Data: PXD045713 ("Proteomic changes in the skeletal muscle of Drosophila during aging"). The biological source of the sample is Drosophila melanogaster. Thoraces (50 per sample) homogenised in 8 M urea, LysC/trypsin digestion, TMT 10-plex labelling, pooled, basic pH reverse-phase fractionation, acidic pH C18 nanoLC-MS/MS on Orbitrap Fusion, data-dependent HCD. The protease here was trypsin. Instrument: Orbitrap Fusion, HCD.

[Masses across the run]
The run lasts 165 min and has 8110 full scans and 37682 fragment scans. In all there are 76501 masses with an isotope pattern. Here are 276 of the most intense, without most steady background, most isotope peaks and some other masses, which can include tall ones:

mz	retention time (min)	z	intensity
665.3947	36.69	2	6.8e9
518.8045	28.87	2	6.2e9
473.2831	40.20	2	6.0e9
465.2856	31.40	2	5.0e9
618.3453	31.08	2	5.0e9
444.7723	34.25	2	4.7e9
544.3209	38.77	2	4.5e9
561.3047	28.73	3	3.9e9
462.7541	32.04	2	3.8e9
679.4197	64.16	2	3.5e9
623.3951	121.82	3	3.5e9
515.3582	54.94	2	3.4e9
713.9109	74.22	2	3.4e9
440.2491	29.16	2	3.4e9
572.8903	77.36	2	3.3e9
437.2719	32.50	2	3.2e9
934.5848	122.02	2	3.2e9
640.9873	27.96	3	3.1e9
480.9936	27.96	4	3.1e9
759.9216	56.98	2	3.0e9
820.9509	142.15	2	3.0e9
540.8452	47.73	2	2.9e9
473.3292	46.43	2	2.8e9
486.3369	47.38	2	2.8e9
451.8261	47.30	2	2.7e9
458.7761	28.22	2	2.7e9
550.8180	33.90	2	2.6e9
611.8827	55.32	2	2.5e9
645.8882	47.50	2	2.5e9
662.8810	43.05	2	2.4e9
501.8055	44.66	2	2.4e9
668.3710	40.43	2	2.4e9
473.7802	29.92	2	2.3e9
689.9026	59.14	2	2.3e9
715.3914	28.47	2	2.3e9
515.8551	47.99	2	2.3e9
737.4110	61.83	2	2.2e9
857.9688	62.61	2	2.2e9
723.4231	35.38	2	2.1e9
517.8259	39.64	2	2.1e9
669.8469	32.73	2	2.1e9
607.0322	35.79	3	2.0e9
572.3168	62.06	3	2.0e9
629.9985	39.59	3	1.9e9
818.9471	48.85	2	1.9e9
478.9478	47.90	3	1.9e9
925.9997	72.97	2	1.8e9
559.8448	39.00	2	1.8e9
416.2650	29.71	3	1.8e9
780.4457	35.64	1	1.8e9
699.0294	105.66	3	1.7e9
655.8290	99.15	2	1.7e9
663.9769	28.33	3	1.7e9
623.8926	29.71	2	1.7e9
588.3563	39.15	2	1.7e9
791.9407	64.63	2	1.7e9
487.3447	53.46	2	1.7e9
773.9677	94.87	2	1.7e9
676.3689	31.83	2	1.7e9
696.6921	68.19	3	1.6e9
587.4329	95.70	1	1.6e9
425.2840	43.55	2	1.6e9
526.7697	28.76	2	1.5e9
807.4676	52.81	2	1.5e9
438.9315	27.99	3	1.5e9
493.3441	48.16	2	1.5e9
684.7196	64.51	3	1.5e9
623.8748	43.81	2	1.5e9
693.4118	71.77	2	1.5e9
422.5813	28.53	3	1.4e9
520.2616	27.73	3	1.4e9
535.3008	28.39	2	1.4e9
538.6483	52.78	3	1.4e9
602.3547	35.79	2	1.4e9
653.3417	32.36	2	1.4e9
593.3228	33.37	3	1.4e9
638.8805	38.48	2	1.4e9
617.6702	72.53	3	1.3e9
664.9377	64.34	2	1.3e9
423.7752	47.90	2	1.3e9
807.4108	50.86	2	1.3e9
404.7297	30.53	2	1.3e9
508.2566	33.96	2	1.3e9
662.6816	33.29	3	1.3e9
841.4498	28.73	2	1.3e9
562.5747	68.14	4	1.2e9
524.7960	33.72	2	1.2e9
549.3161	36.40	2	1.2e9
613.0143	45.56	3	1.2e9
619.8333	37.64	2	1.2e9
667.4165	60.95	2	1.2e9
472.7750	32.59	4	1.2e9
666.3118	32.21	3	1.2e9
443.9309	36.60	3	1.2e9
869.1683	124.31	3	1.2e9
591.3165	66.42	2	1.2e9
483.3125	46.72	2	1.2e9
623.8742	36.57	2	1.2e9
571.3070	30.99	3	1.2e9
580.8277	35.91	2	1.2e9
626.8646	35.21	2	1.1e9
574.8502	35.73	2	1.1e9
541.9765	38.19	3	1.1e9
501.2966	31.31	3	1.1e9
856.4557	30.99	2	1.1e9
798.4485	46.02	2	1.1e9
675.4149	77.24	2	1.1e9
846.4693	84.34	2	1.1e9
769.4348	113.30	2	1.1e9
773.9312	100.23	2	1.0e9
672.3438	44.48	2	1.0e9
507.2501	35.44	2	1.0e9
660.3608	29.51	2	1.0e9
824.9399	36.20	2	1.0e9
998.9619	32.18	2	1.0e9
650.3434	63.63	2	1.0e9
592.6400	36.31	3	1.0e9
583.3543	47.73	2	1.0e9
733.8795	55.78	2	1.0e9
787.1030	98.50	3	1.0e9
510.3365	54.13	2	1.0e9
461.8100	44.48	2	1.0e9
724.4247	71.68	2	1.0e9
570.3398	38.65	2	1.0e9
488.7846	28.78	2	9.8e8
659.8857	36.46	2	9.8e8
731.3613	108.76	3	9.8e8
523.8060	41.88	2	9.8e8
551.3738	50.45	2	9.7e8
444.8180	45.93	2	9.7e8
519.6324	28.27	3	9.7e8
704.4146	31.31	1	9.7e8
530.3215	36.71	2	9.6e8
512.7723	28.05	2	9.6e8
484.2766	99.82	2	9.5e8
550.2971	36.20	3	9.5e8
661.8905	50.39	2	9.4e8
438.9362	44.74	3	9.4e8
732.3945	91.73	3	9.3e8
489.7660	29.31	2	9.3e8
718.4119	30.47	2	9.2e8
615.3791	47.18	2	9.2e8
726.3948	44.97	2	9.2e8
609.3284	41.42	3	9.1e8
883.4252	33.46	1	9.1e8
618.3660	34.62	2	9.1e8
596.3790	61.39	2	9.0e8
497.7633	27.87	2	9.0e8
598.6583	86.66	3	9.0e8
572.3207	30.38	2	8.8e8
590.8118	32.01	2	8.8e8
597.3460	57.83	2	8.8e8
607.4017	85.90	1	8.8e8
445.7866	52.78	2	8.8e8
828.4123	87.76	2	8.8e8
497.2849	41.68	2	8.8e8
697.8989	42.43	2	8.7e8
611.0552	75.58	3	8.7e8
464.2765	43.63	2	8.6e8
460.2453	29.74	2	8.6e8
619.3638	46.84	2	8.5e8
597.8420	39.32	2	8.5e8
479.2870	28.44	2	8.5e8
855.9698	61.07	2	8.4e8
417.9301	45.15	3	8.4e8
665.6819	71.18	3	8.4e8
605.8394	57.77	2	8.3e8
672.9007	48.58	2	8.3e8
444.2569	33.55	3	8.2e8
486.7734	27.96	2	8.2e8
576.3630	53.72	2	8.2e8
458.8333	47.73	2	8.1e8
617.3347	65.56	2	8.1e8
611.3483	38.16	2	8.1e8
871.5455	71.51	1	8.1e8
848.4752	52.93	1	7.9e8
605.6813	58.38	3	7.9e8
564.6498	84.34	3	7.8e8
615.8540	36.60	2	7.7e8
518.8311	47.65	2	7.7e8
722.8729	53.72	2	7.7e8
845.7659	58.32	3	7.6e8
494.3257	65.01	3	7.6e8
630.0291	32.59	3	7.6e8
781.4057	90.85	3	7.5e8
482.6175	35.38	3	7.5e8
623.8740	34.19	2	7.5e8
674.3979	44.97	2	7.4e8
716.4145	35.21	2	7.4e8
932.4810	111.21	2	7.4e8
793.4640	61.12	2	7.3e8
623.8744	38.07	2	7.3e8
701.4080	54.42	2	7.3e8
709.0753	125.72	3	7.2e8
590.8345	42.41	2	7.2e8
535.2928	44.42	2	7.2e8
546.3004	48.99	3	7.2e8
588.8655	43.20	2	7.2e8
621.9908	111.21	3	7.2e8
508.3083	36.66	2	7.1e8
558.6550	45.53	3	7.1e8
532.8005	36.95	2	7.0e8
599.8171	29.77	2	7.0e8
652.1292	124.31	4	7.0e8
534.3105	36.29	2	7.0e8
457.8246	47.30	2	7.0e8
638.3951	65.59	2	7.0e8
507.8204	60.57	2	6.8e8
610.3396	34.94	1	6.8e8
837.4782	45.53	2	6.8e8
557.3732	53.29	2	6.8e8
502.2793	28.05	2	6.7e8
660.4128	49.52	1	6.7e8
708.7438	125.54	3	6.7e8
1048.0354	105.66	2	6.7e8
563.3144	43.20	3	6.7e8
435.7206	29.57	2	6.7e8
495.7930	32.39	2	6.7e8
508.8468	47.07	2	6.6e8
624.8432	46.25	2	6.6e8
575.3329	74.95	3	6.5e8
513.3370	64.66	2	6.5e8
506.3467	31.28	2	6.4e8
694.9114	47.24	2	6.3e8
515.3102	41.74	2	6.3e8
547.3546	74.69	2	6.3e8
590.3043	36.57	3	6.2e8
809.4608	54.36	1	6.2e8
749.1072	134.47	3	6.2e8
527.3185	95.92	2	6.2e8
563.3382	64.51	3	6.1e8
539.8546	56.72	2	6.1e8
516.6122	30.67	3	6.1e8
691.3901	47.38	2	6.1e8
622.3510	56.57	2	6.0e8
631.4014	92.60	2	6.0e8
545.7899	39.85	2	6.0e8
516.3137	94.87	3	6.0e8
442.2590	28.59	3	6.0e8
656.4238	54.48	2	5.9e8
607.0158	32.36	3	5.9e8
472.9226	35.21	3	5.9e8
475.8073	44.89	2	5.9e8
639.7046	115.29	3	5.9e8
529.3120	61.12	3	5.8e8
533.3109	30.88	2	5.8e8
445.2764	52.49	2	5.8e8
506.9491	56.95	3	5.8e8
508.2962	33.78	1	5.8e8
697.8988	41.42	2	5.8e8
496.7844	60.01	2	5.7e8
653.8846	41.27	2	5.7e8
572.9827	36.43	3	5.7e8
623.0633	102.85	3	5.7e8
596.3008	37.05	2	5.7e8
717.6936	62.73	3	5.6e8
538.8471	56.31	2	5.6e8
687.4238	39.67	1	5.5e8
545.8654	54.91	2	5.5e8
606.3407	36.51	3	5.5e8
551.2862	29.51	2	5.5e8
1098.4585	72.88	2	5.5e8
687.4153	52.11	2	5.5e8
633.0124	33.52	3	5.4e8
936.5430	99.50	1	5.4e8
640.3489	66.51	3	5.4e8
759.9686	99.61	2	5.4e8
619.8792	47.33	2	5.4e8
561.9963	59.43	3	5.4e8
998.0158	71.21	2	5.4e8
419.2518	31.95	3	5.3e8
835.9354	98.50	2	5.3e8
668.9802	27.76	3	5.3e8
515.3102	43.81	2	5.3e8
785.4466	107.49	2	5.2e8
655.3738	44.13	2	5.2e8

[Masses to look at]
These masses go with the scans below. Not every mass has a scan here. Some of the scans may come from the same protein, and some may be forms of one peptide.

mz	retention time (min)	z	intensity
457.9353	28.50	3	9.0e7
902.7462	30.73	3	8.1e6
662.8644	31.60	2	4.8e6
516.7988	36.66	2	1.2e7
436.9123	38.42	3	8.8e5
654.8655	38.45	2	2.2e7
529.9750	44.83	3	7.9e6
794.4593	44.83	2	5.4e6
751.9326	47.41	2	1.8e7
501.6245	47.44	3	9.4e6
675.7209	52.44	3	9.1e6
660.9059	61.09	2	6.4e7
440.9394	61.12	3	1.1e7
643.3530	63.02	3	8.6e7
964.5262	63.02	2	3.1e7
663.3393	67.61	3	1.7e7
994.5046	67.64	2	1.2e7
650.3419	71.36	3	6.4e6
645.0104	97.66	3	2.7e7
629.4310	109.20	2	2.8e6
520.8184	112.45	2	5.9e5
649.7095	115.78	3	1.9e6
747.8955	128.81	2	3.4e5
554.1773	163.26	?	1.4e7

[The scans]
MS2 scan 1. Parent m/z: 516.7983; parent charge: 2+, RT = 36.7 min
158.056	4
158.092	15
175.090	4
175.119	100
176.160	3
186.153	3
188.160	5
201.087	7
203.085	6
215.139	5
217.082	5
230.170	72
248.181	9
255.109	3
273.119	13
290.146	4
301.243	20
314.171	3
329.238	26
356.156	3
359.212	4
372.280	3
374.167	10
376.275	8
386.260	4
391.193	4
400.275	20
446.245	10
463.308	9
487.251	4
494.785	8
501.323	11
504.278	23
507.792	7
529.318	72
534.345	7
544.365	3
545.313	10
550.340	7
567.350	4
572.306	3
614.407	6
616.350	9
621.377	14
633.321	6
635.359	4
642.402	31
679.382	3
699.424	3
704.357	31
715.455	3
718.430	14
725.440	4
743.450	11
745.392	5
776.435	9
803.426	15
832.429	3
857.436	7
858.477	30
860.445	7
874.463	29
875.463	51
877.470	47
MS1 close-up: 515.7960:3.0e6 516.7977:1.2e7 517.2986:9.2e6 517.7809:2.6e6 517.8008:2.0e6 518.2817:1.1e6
Ranking: {"[+229.1629]-VAELTDR": "99%"}
Protein: Nucleoprotein TPR (Mgtor, A1Z8P9)
Fragment annotation:
y1-NH3	158.092
y1	175.119
int AE	201.087
int LT	215.139
int TD	217.082
cleaved tag	230.170
y2-NH3	273.119
y2	290.146
a1	301.243
int AEL	314.171
b1	329.238
a2	372.280
y3-NH3	374.167
y3	391.193
b2	400.275
y4-NH3	487.251
a3	501.323
y4	504.278
prec-H2O++	507.792
b3	529.318
a4	614.407
y5	633.321
b4	642.402
y6	704.357
a5	715.455
b5-H2O	725.440
b5	743.450
b6	858.477

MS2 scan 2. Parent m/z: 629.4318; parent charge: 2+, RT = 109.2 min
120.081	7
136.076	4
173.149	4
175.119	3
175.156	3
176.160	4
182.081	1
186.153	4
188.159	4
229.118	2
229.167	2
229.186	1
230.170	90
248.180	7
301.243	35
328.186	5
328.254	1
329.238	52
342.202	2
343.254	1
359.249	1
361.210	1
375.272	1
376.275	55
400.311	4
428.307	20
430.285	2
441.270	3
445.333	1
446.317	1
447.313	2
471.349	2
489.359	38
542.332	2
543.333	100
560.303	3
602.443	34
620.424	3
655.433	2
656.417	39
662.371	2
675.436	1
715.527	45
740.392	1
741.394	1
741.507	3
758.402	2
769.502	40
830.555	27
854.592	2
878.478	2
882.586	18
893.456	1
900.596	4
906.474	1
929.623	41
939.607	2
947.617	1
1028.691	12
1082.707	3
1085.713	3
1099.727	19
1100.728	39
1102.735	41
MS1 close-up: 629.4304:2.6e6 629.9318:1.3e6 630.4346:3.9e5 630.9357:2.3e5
Ranking: {"[+229.1629]-VVDILIK[+229.1629]": "75%", "[+229.1629]-VVDILLK[+229.1629]": "20%"}
The sequence fits with Ile and with Leu.
Protein: Protein HGH1 homolog (CG6073, Q9VBG6) (or a close relative)
Fragment annotation for the first candidate:
int DI	229.118
cleaved tag	230.170
a1	301.243
int VDI	328.186
b1	329.238
int DIL	342.202
y1-NH3	359.249
y1	376.275
a2	400.311
b2	428.307
int VDIL	441.270
y2-H2O	471.349
y2	489.359
b3	543.333
y3	602.443
prec-H2O++	620.424
b4	656.417
y4	715.527
a5	741.507
b5	769.502
y5	830.555
a6	854.592
b6	882.586
y6	929.623

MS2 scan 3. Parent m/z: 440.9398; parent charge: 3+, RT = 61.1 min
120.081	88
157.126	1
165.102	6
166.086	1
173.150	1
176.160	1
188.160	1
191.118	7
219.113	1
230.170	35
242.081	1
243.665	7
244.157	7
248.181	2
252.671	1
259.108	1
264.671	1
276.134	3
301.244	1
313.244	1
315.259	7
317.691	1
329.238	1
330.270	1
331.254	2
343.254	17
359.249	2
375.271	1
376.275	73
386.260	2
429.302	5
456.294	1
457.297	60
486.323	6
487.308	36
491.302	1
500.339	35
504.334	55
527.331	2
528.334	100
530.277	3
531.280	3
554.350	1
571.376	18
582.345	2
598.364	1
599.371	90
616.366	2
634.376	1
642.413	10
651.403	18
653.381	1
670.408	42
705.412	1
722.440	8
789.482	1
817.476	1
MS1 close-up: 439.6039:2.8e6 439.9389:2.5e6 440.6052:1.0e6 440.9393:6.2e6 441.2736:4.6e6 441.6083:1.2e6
Ranking: {"[+229.1629]-LNAAAFQK[+229.1629]": "99%"}
Protein: ATP-dependent (S)-NAD(P)H-hydrate dehydratase (Naxd, Q9VVW8)
Fragment annotation:
F immonium	120.081
int AF-CO	191.118
int AF	219.113
cleaved tag	230.170
y2-NH3++	244.157
y2++	252.671
int FQ	276.134
a1	315.259
y3-NH3++	317.691
b1	343.254
y1-NH3	359.249
y1	376.275
a2	429.302
b2	457.297
y2-H2O	486.323
y2-NH3	487.308
a3	500.339
y2	504.334
b3	528.334
a4	571.376
b4-NH3	582.345
b4	599.371
y3-NH3	634.376
a5	642.413
y3	651.403
b5-NH3	653.381
b5	670.408
y4-NH3	705.412
y4	722.440
a6	789.482
b6	817.476

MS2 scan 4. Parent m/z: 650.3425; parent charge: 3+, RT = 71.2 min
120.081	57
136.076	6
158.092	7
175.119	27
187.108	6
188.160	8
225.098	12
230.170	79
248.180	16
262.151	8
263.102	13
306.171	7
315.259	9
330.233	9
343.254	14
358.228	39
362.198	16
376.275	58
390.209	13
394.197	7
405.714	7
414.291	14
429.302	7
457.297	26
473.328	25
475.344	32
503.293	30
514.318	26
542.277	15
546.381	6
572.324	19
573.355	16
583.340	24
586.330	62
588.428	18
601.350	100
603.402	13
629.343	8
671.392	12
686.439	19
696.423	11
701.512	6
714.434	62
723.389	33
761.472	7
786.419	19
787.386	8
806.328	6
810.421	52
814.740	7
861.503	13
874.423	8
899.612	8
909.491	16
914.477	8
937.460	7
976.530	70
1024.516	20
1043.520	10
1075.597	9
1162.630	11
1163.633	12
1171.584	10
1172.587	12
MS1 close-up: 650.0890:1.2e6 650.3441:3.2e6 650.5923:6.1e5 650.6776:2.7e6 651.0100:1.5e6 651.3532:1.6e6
Ranking: {"[+229.1629]-QVGSIFDVSHM[+15.9949]LQSR": "99%"}
Protein: Aminomethyltransferase (Gcst, Q5BII9)
Fragment annotation:
F immonium	120.081
y1-NH3	158.092
y1	175.119
int VS	187.108
int SH	225.098
cleaved tag	230.170
y2	262.151
int FD	263.102
a1	330.233
b1	358.228
y6-CH4SO++	362.198
y3	390.209
y6++	394.197
a2	429.302
b2	457.297
y4	503.293
b3	514.318
a4	573.355
b4-H2O	583.340
y5-CH4SO	586.330
b4	601.350
a5	686.439
b5-H2O	696.423
b5	714.434
y6-CH4SO	723.389
y6	787.386
y7-CH4SO	810.421
b6	861.503
y7	874.423
y8-CH4SO	909.491
b7	976.530
y9-CH4SO	1024.516
b8	1075.597
b9	1162.630
b9 isotope	1163.633
y10-CH4SO	1171.584
y10-CH4SO isotope	1172.587

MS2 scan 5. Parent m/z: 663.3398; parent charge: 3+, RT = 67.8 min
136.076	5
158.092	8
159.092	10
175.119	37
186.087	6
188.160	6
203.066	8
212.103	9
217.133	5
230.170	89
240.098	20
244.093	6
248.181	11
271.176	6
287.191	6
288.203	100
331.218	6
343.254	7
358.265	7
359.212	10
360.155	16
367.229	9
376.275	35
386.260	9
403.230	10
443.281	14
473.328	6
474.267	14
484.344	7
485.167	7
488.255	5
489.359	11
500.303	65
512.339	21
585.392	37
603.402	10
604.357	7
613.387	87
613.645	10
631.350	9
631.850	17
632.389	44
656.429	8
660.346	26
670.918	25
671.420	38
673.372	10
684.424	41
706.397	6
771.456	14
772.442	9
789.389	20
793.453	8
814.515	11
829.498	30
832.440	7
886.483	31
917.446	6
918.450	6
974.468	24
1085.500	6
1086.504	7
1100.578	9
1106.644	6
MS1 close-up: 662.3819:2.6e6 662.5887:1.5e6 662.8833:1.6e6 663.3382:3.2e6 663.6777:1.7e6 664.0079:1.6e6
Ranking: {"[+229.1629]-GVGGLASDQGQEWADIR": "99%"}
Protein: Probable cytochrome P450 12b2, mitochondrial (Cyp12b2, Q9V8M2)
Fragment annotation:
y1-NH3	158.092
W immonium	159.092
y1	175.119
int QG	186.087
int SD	203.066
cleaved tag	230.170
int DQ	244.093
y2-NH3	271.176
b1	287.191
y2	288.203
a2	358.265
b2	386.260
y3	403.230
b3	443.281
y4	474.267
b4	500.303
a5	585.392
b5	613.387
a6	656.429
y5	660.346
b6	684.424
b7	771.456
y6	789.389
b8	886.483
y7	917.446
y7 isotope	918.450
y8	974.468
y9-NH3	1085.500
y9-NH3 isotope	1086.504

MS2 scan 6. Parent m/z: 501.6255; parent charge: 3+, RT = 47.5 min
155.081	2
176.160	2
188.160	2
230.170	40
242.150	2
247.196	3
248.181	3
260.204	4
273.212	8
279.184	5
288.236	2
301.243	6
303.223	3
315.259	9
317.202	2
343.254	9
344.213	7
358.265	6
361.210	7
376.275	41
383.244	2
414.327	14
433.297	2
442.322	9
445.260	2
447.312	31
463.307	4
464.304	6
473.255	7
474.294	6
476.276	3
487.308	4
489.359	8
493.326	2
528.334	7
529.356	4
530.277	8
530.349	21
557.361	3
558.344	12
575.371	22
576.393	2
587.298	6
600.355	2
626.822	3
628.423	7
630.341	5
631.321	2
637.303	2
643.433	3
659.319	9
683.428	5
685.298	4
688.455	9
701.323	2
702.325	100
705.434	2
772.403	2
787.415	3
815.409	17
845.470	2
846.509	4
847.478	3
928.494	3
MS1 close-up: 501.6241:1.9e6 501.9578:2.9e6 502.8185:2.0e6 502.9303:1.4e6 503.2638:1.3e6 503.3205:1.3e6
Ranking: {"[+229.1629]-ANDELNQLK[+229.1629]": "75%"}
Protein: Nucleoprotein TPR (Mgtor, A1Z8P9), if the peptide is right
Fragment annotation:
cleaved tag	230.170
a1	273.212
y1-H2O	358.265
y1	376.275
y2	489.359
b3	530.277
a4	631.321
b4	659.319
b5	772.403

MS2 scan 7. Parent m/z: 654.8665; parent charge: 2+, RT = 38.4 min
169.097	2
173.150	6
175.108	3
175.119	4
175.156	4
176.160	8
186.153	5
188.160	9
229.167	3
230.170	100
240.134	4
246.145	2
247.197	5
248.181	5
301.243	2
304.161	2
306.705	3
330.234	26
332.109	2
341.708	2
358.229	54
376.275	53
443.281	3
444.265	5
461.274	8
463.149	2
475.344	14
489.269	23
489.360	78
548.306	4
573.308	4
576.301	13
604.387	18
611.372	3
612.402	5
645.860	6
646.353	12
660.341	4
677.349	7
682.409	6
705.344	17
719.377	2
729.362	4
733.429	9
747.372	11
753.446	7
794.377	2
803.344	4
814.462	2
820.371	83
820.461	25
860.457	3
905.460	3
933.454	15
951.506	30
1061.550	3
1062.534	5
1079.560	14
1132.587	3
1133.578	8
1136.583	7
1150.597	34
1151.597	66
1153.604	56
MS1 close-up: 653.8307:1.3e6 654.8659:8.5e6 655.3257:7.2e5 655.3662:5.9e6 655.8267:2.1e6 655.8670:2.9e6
Ranking: {"[+229.1629]-QMSEDLK[+229.1629]": "99%"}
Protein: Nuclear pore glycoprotein p62 (Nup62, Q7JXF5)
Fragment annotation:
cleaved tag	230.170
a1	330.234
int SED	332.109
b1	358.229
y1	376.275
a2	461.274
int MSED	463.149
b2	489.269
y2	489.360
a3	548.306
b3	576.301
y3	604.387
prec-H2O++	645.860
prec-NH3++	646.353
a4	677.349
b4	705.344
y4	733.429
b5-NH3	803.344
b5	820.371
y5	820.461
a6	905.460
b6	933.454
y6	951.506

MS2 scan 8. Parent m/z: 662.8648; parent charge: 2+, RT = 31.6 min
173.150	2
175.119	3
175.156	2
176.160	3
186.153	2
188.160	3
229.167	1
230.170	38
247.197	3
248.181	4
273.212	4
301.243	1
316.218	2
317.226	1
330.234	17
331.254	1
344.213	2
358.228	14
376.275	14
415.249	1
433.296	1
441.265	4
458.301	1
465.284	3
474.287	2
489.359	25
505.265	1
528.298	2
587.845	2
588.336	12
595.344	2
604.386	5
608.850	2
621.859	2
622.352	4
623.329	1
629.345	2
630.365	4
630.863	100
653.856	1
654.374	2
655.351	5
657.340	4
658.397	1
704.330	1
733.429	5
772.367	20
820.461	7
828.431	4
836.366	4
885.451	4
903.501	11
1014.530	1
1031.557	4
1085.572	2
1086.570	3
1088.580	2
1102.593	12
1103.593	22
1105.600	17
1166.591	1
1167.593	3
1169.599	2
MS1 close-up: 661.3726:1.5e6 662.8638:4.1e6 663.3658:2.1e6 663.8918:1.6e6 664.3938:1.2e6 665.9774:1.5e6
Relative to scan 7, the neutral mass is about 16.00 Da heavier. Shared peaks include scan 7's b1, y1, y2, y3, y4 and y5. Moved by the same mass: scan 7's b2 to 505.265, b5 to 836.366.
Ranking: {"[+229.1629]-QM[+15.9949]SEDLK[+229.1629]": "99%"}
Protein: Nuclear pore glycoprotein p62 (Nup62, Q7JXF5)
Fragment annotation:
cleaved tag	230.170
a1	330.234
b1	358.228
y1	376.275
b2-CH4SO	441.265
y2	489.359
b2	505.265
b3-CH4SO	528.298
y3	604.386
prec-CH4SO++	630.863
prec-H2O++	653.856
b4-CH4SO	657.340
y4	733.429
b5-CH4SO	772.367
y5	820.461
b5	836.366
b6-CH4SO	885.451
y6-CH4SO	903.501

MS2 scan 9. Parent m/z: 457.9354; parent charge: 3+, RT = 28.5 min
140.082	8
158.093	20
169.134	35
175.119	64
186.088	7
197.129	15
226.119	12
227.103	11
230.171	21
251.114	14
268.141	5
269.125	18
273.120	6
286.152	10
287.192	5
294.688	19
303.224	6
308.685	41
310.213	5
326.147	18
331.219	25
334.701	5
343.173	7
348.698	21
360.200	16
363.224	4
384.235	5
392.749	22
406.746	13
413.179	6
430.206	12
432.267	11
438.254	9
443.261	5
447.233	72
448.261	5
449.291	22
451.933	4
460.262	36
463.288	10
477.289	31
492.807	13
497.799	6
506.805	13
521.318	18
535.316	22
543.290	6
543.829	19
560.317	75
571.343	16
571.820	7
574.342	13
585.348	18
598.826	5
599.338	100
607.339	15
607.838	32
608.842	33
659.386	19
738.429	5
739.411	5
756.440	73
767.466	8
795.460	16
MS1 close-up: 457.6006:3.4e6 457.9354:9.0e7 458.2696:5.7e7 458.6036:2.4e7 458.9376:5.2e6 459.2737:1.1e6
Ranking: {"[+229.1629]-TERPVLSGQR": "99%"}
Protein: Protein krasavietz (kra, Q9VNE2)
Fragment annotation:
y1-NH3	158.093
int PV-CO	169.134
y1	175.119
int GQ	186.088
int PV	197.129
cleaved tag	230.171
int SGQ	273.120
y2-NH3	286.152
a1	303.224
b3++	308.685
int PVL	310.213
b1	331.219
y3-NH3	343.173
b4-NH3++	348.698
y3	360.200
b5++	406.746
y4-NH3	430.206
a2	432.267
y4	447.233
y8-NH3++	448.261
prec-H2O+++	451.933
b2	460.262
b6++	463.288
b7-H2O++	497.799
b7++	506.805
b8++	535.316
y5-NH3	543.290
y5	560.317
y6	659.386
y7-H2O	738.429
y7-NH3	739.411
y7	756.440
b5-NH3	795.460

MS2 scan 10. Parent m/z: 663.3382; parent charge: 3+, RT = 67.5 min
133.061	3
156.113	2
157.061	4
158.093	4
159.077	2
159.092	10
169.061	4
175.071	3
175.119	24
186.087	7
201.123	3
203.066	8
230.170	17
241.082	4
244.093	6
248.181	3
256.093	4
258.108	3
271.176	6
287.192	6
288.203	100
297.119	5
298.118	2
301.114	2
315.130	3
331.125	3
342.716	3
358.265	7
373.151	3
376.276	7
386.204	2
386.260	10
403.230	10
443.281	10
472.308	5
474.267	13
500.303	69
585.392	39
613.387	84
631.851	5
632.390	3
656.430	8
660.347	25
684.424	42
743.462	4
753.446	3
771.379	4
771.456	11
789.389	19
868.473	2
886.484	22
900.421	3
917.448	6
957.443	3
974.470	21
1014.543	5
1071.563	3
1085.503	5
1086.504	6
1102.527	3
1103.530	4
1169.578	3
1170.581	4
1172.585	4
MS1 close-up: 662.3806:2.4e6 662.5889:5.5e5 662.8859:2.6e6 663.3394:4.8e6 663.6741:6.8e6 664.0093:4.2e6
Same precursor as scan 5 and at about the same time. The peaks in common include that scan's y1, y2, y3, y4, y5, y6, y7 and y8.
Ranking: {"[+229.1629]-GVGGLASDQGQEWADIR": "99%"}
Protein: Probable cytochrome P450 12b2, mitochondrial (Cyp12b2, Q9V8M2)
Fragment annotation:
y1-NH3	158.093
int AS	159.077
W immonium	159.092
int SD-CO	175.071
y1	175.119
int QG	186.087
int SD	203.066
cleaved tag	230.170
int DQ	244.093
int QE	258.108
y2-NH3	271.176
b1	287.192
y2	288.203
int GQE-H2O	297.119
int DQG	301.114
int GQE	315.130
int SDQ	331.125
a2	358.265
int WAD	373.151
y3-NH3	386.204
b2	386.260
y3	403.230
b3	443.281
a4	472.308
y4	474.267
b4	500.303
a5	585.392
b5	613.387
a6	656.430
y5	660.347
b6	684.424
a7	743.462
b7-H2O	753.446
y6-H2O	771.379
b7	771.456
y6	789.389
b8-H2O	868.473
b8	886.484
y7-NH3	900.421
y7	917.448
y8-NH3	957.443
y8	974.470
b9	1014.543
b10	1071.563
y9-NH3	1085.503
y9-NH3 isotope	1086.504
y9	1102.527
y9 isotope	1103.530

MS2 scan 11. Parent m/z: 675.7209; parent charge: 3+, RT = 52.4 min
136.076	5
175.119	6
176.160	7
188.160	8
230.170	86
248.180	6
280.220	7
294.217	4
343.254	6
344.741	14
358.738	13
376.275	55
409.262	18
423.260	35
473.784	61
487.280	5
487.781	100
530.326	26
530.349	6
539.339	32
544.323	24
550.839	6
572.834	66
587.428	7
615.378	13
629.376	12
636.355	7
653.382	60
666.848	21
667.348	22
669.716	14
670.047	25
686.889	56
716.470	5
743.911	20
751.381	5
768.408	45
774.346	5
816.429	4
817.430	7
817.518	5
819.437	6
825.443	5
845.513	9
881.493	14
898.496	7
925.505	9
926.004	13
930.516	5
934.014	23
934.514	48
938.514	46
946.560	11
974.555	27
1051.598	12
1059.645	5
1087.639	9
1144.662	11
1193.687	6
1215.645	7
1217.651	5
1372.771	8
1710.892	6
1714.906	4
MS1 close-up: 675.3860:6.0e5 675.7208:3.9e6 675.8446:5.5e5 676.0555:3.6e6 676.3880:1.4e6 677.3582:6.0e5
Ranking: {"[+229.1629]-K[+229.1629]EEEIGLDNYK[+229.1629]": "99%"}
Protein: Protein HGH1 homolog (CG6073, Q9VBG6)
Fragment annotation:
Y immonium	136.076
cleaved tag	230.170
b1++	294.217
b2++	358.738
y1	376.275
b3++	423.260
b4++	487.781
y2	539.339
b5++	544.323
b6++	572.834
b1	587.428
b7++	629.376
y3-NH3	636.355
y3	653.382
prec-H2O+++	669.716
prec-NH3+++	670.047
b8++	686.889
b2	716.470
b9++	743.911
y4-NH3	751.381
y4	768.408
b10-H2O++	816.429
a3	817.518
b10++	825.443
b3	845.513
y5	881.493
y6	938.514
a4	946.560
b4	974.555
y7	1051.598
a5	1059.645
b5	1087.639
b6	1144.662
b8	1372.771

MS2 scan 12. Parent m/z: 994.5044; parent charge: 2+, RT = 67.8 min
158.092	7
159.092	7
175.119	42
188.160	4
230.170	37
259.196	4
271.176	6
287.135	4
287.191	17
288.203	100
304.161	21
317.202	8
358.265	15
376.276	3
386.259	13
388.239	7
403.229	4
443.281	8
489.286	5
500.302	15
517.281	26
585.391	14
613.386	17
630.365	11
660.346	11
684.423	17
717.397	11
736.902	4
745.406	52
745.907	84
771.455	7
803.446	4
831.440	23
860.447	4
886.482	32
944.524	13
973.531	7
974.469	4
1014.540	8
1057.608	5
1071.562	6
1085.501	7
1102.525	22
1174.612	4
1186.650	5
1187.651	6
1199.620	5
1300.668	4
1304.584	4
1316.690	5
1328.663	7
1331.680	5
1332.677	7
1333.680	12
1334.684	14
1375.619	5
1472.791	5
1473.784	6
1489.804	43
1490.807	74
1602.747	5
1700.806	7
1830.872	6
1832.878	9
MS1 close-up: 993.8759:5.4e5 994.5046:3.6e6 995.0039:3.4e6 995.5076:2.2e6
Same neutral mass as scan 10, at another charge and at about the same time. Shared peaks include that scan's b9, b10, y1, y2, y3, y5, y8 and y9.
Ranking: {"[+229.1629]-GVGGLASDQGQEWADIR": "99%"}
Protein: Probable cytochrome P450 12b2, mitochondrial (Cyp12b2, Q9V8M2)
Fragment annotation:
y1-NH3	158.092
W immonium	159.092
y1	175.119
cleaved tag	230.170
a1	259.196
y2-NH3	271.176
b1	287.191
y2	288.203
a2	358.265
b2	386.259
y3	403.229
b3	443.281
b4	500.302
a5	585.391
b5	613.386
y5	660.346
b6	684.423
b7	771.455
b8	886.482
y8	974.469
b9	1014.540
b10	1071.562
y9-NH3	1085.501
y9	1102.525
b11	1199.620
a12	1300.668
y11	1304.584
b12	1328.663
y12	1375.619
y15	1602.747
b15	1700.806

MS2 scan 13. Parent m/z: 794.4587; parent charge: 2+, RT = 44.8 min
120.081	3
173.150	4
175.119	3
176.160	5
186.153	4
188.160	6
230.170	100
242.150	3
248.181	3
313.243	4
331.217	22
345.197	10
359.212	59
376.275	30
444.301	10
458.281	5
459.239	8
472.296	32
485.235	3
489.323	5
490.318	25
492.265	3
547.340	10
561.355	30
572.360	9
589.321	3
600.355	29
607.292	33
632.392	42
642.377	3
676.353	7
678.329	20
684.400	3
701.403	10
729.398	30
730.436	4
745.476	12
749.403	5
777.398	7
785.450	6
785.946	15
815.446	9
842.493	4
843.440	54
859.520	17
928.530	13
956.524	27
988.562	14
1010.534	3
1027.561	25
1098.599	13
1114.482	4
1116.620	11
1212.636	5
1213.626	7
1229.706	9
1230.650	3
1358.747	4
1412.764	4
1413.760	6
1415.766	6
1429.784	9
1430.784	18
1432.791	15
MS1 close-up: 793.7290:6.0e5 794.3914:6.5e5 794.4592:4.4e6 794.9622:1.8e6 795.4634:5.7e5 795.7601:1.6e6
Ranking: {"[+229.1629]-ELQENIAANK[+229.1629]": "99%"}
Protein: Nucleoprotein TPR (Mgtor, A1Z8P9)
Fragment annotation:
cleaved tag	230.170
int LQ	242.150
a1	331.217
b1	359.212
y1	376.275
a2	444.301
b2	472.296
int LQEN	485.235
y2	490.318
y3	561.355
a3	572.360
b3	600.355
y4	632.392
a4	701.403
b4	729.398
y5	745.476
prec-H2O++	785.450
prec-NH3++	785.946
a5	815.446
y6-NH3	842.493
b5	843.440
y6	859.520
a6	928.530
b6	956.524
y7	988.562
b7-NH3	1010.534
b7	1027.561
b8	1098.599
y8	1116.620
b9	1212.636
y9	1229.706
Looks chimeric with: [+229.1629]-VEMSPADDNSFATTHGNK[+229.1629]/3 at m/z 793.73, with b2 458.281, y3 547.340, b3 589.321, b4 676.353, y4 684.400

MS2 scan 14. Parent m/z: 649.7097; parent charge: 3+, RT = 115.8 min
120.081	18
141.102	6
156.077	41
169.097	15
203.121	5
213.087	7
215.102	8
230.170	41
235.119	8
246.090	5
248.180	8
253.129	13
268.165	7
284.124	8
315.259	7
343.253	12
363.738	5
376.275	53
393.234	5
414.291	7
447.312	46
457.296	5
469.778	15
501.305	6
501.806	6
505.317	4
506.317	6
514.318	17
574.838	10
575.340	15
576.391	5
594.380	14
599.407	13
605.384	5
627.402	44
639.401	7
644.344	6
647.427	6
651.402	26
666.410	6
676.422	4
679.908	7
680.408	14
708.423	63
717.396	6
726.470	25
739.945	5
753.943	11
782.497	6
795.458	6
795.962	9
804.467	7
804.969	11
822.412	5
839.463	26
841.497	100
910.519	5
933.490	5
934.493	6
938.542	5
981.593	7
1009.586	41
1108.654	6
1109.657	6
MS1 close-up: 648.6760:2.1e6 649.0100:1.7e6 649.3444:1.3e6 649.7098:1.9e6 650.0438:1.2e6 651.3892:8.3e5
Ranking: {"[+229.1629]-LNGIVDPAVMGGFAK[+229.1629]": "99%"}
Protein: Myoblast city, isoform B (mbc, A0A0B4K7Q6)
Fragment annotation:
F immonium	120.081
int PA-CO	141.102
int PA	169.097
int DP	213.087
int VD	215.102
cleaved tag	230.170
int MGG	246.090
int PAV	268.165
int DPA	284.124
a1	315.259
b1	343.253
y1	376.275
y2	447.312
b2	457.296
b3	514.318
y3	594.380
a4	599.407
b4	627.402
y4	651.402
y5	708.423
b5	726.470
y6	839.463
b6	841.497
b7	938.542
a8	981.593
b8	1009.586
b9	1108.654
b9 isotope	1109.657

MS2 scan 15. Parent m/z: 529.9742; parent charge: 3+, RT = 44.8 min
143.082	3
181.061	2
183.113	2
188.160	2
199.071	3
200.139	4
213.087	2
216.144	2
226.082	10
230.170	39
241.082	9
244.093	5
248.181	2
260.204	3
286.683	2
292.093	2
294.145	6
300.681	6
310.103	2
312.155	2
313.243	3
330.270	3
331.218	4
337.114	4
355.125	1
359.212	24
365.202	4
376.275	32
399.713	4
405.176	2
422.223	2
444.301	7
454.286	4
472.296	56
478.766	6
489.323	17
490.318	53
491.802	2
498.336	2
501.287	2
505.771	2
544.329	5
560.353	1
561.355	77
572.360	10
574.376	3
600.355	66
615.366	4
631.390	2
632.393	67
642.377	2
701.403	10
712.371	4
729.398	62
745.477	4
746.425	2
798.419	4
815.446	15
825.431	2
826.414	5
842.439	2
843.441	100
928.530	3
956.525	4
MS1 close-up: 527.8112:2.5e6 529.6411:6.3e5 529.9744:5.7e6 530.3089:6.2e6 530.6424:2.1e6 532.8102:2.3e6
Same neutral mass as scan 13, at another charge and at about the same time. The peaks in common include that scan's b4, b5, b6, y1, y2, y3, y4 and y5.
Ranking: {"[+229.1629]-ELQENIAANK[+229.1629]": "99%"}
Protein: Nucleoprotein TPR (Mgtor, A1Z8P9)
Fragment annotation:
int AA	143.082
int EN-H2O	226.082
cleaved tag	230.170
int EN	244.093
a1	331.218
b1	359.212
y1	376.275
a2	444.301
b2-H2O	454.286
b2	472.296
y2	490.318
y3-NH3	544.329
y3	561.355
a3	572.360
b3	600.355
y4	632.393
a4	701.403
b4-NH3	712.371
b4	729.398
y5	745.477
a5	815.446
b5-H2O	825.431
b5-NH3	826.414
b5	843.441
a6	928.530
b6	956.525

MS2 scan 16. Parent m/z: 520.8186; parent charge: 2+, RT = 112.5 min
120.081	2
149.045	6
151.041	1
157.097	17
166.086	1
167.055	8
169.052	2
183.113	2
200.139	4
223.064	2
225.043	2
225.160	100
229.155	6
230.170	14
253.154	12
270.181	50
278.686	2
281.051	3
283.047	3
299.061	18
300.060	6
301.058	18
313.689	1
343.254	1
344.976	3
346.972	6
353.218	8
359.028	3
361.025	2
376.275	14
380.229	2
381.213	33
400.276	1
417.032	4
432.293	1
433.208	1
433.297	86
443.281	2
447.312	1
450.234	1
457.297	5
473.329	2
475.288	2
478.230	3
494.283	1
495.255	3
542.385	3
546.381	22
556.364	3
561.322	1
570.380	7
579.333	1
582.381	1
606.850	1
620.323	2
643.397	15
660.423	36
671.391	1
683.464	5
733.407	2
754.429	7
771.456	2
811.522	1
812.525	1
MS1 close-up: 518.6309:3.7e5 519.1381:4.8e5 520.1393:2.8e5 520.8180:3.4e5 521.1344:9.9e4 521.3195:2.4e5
Ranking: no reliable match

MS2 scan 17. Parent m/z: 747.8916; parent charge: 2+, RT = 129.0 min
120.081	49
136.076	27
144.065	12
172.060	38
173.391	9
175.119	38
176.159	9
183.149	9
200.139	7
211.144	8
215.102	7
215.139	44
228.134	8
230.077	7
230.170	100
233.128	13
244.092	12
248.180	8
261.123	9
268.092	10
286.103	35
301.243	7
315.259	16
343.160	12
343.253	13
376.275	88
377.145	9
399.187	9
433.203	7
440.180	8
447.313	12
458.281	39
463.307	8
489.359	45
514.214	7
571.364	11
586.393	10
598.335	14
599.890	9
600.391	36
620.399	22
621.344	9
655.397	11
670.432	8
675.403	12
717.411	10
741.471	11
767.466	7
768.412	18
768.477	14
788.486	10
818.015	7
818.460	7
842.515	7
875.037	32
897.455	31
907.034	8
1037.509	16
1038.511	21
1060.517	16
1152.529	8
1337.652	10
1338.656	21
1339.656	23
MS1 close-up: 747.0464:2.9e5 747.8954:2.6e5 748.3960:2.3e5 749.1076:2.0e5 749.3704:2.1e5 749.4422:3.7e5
Ranking: {"[+229.1629]-LDYFEYFIR": "99%"}
Protein: FI23918p1 (Dmel\CG6834, Q9VGJ7)
Fragment annotation:
F immonium	120.081
Y immonium	136.076
y1	175.119
cleaved tag	230.170
a1	315.259
b1	343.253
int YFE	440.180
b2	458.281
y4	598.335
b3	621.344
b4	768.412
b5	897.455
y7	1037.509
y7 isotope	1038.511
b6	1060.517
y8	1152.529

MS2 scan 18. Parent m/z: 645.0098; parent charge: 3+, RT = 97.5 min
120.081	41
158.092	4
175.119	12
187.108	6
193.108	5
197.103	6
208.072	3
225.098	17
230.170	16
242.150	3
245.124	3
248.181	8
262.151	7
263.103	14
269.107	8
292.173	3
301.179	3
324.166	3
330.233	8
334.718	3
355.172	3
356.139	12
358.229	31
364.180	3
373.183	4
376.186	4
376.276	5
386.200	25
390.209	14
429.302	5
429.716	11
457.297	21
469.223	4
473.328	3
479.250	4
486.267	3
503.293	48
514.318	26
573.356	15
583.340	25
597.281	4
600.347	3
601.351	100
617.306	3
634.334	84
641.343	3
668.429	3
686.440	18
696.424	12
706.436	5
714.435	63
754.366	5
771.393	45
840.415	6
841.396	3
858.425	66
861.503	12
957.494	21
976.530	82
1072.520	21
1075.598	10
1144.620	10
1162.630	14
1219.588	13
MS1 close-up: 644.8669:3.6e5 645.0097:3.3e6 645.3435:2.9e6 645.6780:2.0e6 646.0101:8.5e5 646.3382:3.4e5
Compared with scan 4, this peptide measures about 16.00 Da lighter. Recurring here: that scan's b6, b7, b8, b9, y1, y2, y3 and y4. Moved by the same mass, divided by the ion's charge: that scan's y6 to 771.393, y6++ to 386.200, y7 to 858.425.
Ranking: {"[+229.1629]-QVGSIFDVSHMLQSR": "99%"}
Protein: Aminomethyltransferase (Gcst, Q5BII9)
Fragment annotation:
F immonium	120.081
y1-NH3	158.092
y1	175.119
int VS	187.108
int SH-CO	197.103
int SH	225.098
cleaved tag	230.170
int LQ	242.150
y2-NH3	245.124
y2	262.151
int FD	263.103
int HM	269.107
int VSH	324.166
a1	330.233
int SHM	356.139
b1	358.229
y3-NH3	373.183
int IFD	376.186
y6++	386.200
y3	390.209
a2	429.302
y7++	429.716
b2	457.297
int SHML	469.223
y8++	479.250
y4-NH3	486.267
y4	503.293
b3	514.318
a4	573.356
b4-H2O	583.340
b4	601.351
y5-NH3	617.306
y5	634.334
b10-H2O++	641.343
a5	686.440
b5-H2O	696.424
b5	714.435
y6-NH3	754.366
y6	771.393
y7-H2O	840.415
y7-NH3	841.396
y7	858.425
b6	861.503
y8	957.494
b7	976.530
y9	1072.520
b8	1075.598
b9-H2O	1144.620
b9	1162.630
y10	1219.588

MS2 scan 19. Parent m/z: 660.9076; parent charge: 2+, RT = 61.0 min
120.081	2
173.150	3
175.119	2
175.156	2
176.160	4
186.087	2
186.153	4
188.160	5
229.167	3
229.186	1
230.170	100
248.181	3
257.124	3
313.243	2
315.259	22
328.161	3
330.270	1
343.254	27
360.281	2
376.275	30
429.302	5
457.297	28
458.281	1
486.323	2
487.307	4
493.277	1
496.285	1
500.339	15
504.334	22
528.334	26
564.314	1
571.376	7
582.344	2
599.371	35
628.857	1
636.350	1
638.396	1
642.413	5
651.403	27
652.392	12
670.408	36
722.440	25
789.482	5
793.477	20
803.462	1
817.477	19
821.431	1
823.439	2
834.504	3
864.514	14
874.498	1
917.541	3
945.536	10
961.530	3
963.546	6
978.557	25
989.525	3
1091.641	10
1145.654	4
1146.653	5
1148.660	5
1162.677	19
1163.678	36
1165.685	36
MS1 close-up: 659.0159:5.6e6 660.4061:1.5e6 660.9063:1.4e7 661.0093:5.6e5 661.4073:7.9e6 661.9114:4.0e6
Same neutral mass as scan 3, in a different charge state and at about the same time. Shared peaks include that scan's b3, b4, b5, b6, y1, y2, y3 and y4.
Ranking: {"[+229.1629]-LNAAAFQK[+229.1629]": "99%"}
Protein: ATP-dependent (S)-NAD(P)H-hydrate dehydratase (Naxd, Q9VVW8)
Fragment annotation:
F immonium	120.081
int NA	186.087
cleaved tag	230.170
int NAA	257.124
a1	315.259
int NAAA	328.161
b1	343.254
y1	376.275
a2	429.302
b2	457.297
y2-H2O	486.323
y2-NH3	487.307
a3	500.339
y2	504.334
b3	528.334
a4	571.376
b4-NH3	582.344
b4	599.371
a5	642.413
y3	651.403
prec-NH3++	652.392
b5	670.408
y4	722.440
a6	789.482
y5	793.477
b6	817.477
y6	864.514
a7	917.541
b7	945.536
y7-NH3	961.530
y7	978.557

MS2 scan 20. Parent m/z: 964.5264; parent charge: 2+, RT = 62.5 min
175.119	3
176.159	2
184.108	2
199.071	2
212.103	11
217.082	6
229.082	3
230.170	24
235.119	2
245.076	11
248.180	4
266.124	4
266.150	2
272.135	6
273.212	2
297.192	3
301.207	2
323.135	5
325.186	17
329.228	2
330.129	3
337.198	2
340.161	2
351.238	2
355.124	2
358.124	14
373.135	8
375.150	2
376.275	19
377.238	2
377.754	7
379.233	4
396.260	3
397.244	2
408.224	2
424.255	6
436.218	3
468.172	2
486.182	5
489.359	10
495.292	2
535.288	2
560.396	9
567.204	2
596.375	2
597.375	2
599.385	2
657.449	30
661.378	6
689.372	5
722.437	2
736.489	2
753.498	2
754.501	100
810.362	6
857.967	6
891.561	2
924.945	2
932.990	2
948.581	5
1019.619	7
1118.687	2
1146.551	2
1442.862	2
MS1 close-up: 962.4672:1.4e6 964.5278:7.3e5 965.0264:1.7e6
Ranking: {"[+42.0106]-ADEQPNLVAGHPPALK[+229.1629]": "99%"}
Protein: GEO09647p1 (BcDNA:RH17411, Q7JRC0)
Fragment annotation:
int PN-CO	184.108
int PN	212.103
int DE-CO	217.082
b2	229.082
cleaved tag	230.170
int HP	235.119
int DE	245.076
int AGH	266.124
int PPA	266.150
int PNL	325.186
a3	330.129
int QPN	340.161
int DEQ-H2O	355.124
b3	358.124
int DEQ	373.135
y1	376.275
int PPAL	379.233
int PNLV	424.255
b4-H2O	468.172
b4	486.182
y2	489.359
int PNLVA	495.292
y3	560.396
y4	657.449
y5	754.501
b7	810.362
y6	891.561
y7	948.581
y8	1019.619
y9	1118.687
y12	1442.862

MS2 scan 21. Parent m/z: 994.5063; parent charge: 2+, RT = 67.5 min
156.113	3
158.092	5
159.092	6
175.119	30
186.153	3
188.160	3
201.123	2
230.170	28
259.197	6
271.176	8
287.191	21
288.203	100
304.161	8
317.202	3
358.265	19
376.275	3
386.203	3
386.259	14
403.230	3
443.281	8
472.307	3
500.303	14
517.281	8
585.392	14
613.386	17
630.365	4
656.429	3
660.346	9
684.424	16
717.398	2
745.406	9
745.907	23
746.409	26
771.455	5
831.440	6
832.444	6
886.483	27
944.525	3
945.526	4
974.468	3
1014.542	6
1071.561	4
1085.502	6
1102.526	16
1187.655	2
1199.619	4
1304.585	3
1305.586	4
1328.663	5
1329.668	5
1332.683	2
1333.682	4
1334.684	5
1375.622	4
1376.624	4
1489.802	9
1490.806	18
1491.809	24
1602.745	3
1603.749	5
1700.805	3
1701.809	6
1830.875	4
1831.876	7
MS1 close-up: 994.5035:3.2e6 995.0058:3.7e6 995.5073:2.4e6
The same neutral mass as scan 5, in a different charge state and at about the same time. The peaks in common include scan 5's b6, b7, b8, y1, y2, y3, y5 and y8.
Ranking: {"[+229.1629]-GVGGLASDQGQEWADIR": "99%"}
Protein: Probable cytochrome P450 12b2, mitochondrial (Cyp12b2, Q9V8M2)
Fragment annotation:
y1-NH3	158.092
W immonium	159.092
y1	175.119
cleaved tag	230.170
a1	259.197
y2-NH3	271.176
b1	287.191
y2	288.203
a2	358.265
y3-NH3	386.203
b2	386.259
y3	403.230
b3	443.281
a4	472.307
b4	500.303
a5	585.392
b5	613.386
a6	656.429
y5	660.346
b6	684.424
b7	771.455
b8	886.483
y8	974.468
b9	1014.542
b10	1071.561
y9-NH3	1085.502
y9	1102.526
b11	1199.619
y11	1304.585
y11 isotope	1305.586
b12	1328.663
b12 isotope	1329.668
y12	1375.622
y12 isotope	1376.624
y15	1602.745
y15 isotope	1603.749
b15	1700.805
y16	1701.809

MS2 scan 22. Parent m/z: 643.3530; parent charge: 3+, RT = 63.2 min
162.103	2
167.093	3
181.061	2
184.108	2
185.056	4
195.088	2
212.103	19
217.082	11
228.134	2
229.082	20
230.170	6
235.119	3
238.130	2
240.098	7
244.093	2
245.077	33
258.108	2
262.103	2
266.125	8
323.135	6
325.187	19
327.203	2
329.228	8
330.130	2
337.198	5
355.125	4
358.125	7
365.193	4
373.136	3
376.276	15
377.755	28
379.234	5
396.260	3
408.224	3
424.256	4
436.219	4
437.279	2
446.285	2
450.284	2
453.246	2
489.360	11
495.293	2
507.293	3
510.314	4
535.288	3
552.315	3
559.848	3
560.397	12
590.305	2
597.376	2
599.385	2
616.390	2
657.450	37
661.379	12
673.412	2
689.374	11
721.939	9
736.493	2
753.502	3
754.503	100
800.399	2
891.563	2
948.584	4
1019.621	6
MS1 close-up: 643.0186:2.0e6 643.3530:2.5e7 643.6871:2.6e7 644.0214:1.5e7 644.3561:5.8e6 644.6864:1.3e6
The same neutral mass as scan 20, in a different charge state. Recurring here: scan 20's y1, y2, y3, y4, y5, y6, y7 and y8.
Ranking: {"[+42.0106]-ADEQPNLVAGHPPALK[+229.1629]": "99%"}
Protein: GEO09647p1 (BcDNA:RH17411, Q7JRC0)
Fragment annotation:
int GH-CO	167.093
int PN-CO	184.108
int GH	195.088
int PN	212.103
int DE-CO	217.082
int NL	228.134
b2	229.082
cleaved tag	230.170
int HP	235.119
int EQ-H2O	240.098
int DE	245.077
int EQ	258.108
int AGH	266.125
int PNL	325.187
int NLV	327.203
y4++	329.228
a3	330.130
int DEQ-H2O	355.125
b3	358.125
int VAGH	365.193
int DEQ	373.136
y1	376.276
y5++	377.755
int PPAL	379.234
int PNLV	424.256
y6++	446.285
int QPNL	453.246
y2	489.360
int PNLVA	495.293
y8++	510.314
int PNLVAG	552.315
y9++	559.848
y3	560.397
y10++	616.390
y4	657.450
y11++	673.412
y12++	721.939
y5	754.503
y6	891.563
y7	948.584
y8	1019.621

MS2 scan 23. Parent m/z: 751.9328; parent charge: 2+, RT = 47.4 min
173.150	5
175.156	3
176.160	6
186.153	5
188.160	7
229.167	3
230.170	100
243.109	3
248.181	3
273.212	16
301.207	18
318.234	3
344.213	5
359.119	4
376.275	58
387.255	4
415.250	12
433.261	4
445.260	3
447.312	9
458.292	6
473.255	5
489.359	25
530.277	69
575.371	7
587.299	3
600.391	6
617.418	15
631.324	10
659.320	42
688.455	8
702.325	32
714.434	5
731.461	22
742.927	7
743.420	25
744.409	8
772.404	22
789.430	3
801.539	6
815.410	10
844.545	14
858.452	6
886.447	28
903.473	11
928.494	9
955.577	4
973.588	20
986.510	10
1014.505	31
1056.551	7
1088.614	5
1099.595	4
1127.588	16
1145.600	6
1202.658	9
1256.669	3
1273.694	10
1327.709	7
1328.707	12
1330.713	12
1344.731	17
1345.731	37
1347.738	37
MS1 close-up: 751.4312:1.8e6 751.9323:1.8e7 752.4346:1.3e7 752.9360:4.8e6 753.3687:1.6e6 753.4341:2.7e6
Ranking: {"[+229.1629]-ANDELNQLK[+229.1629]": "99%"}
Protein: Nucleoprotein TPR (Mgtor, A1Z8P9)
Fragment annotation:
cleaved tag	230.170
int NQ	243.109
a1	273.212
b1	301.207
int NDE	359.119
y1	376.275
a2	387.255
b2	415.250
y2	489.359
b3	530.277
y3-NH3	600.391
y3	617.418
a4	631.324
b4	659.320
y4-NH3	714.434
y4	731.461
prec-H2O++	742.927
prec-NH3++	743.420
a5	744.409
b5	772.404
y5	844.545
a6	858.452
b6	886.447
y6-H2O	955.577
y6	973.588
a7	986.510
b7	1014.505
y7	1088.614
a8	1099.595
b8	1127.588
y8	1202.658

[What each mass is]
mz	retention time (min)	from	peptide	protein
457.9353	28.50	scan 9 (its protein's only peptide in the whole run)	[+229.1629]-TERPVLSGQR	kra (rests on one peptide)
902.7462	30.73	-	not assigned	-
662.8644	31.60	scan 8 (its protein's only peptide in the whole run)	[+229.1629]-QM[+15.9949]SEDLK[+229.1629]	Nup62 (rests on one peptide)
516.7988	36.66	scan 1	[+229.1629]-VAELTDR	Mgtor
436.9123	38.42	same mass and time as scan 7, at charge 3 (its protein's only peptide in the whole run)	[+229.1629]-QMSEDLK[+229.1629]	Nup62 (rests on one peptide)
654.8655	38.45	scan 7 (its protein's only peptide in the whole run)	[+229.1629]-QMSEDLK[+229.1629]	Nup62 (rests on one peptide)
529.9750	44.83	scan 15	[+229.1629]-ELQENIAANK[+229.1629]	Mgtor
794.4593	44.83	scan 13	[+229.1629]-ELQENIAANK[+229.1629]	Mgtor
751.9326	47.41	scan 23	[+229.1629]-ANDELNQLK[+229.1629]	Mgtor
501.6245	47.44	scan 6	[+229.1629]-ANDELNQLK[+229.1629] (uncertain)	Mgtor, if the peptide is right
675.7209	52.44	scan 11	[+229.1629]-K[+229.1629]EEEIGLDNYK[+229.1629]	CG6073
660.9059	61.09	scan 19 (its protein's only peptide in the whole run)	[+229.1629]-LNAAAFQK[+229.1629]	Naxd (rests on one peptide)
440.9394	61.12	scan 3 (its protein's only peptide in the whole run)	[+229.1629]-LNAAAFQK[+229.1629]	Naxd (rests on one peptide)
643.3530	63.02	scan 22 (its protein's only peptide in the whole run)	[+42.0106]-ADEQPNLVAGHPPALK[+229.1629]	GEO09647p1 (Q7JRC0) (rests on one peptide)
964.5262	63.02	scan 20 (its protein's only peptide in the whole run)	[+42.0106]-ADEQPNLVAGHPPALK[+229.1629]	GEO09647p1 (Q7JRC0) (rests on one peptide)
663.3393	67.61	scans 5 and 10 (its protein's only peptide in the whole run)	[+229.1629]-GVGGLASDQGQEWADIR	Cyp12b2 (rests on one peptide)
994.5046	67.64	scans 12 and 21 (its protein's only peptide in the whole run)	[+229.1629]-GVGGLASDQGQEWADIR	Cyp12b2 (rests on one peptide)
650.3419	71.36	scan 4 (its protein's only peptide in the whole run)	[+229.1629]-QVGSIFDVSHM[+15.9949]LQSR	Gcst (rests on one peptide)
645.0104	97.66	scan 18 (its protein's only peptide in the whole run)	[+229.1629]-QVGSIFDVSHMLQSR	Gcst (rests on one peptide)
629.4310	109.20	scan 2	[+229.1629]-VVDILIK[+229.1629] (I or L uncertain)	CG6073 (or a close relative)
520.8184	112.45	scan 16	not assigned	-
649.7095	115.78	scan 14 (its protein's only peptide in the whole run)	[+229.1629]-LNGIVDPAVMGGFAK[+229.1629]	mbc (rests on one peptide)
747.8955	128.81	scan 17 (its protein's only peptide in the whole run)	[+229.1629]-LDYFEYFIR	FI23918p1 (Q9VGJ7) (rests on one peptide)
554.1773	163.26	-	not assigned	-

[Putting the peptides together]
- Scans 1, 13, 15 and 23: 3 peptides of Nucleoprotein TPR (Mgtor, A1Z8P9). These scans cover residues 1098-1106, 1298-1304 and 1590-1599 of its 2346 residues. Scan 6 may belong here too.
- Scans 2 and 11: 2 peptides of Protein HGH1 homolog (CG6073, Q9VBG6). These scans cover residues 326-343 of its 369 residues. 1 of the peptides could also come from a close relative.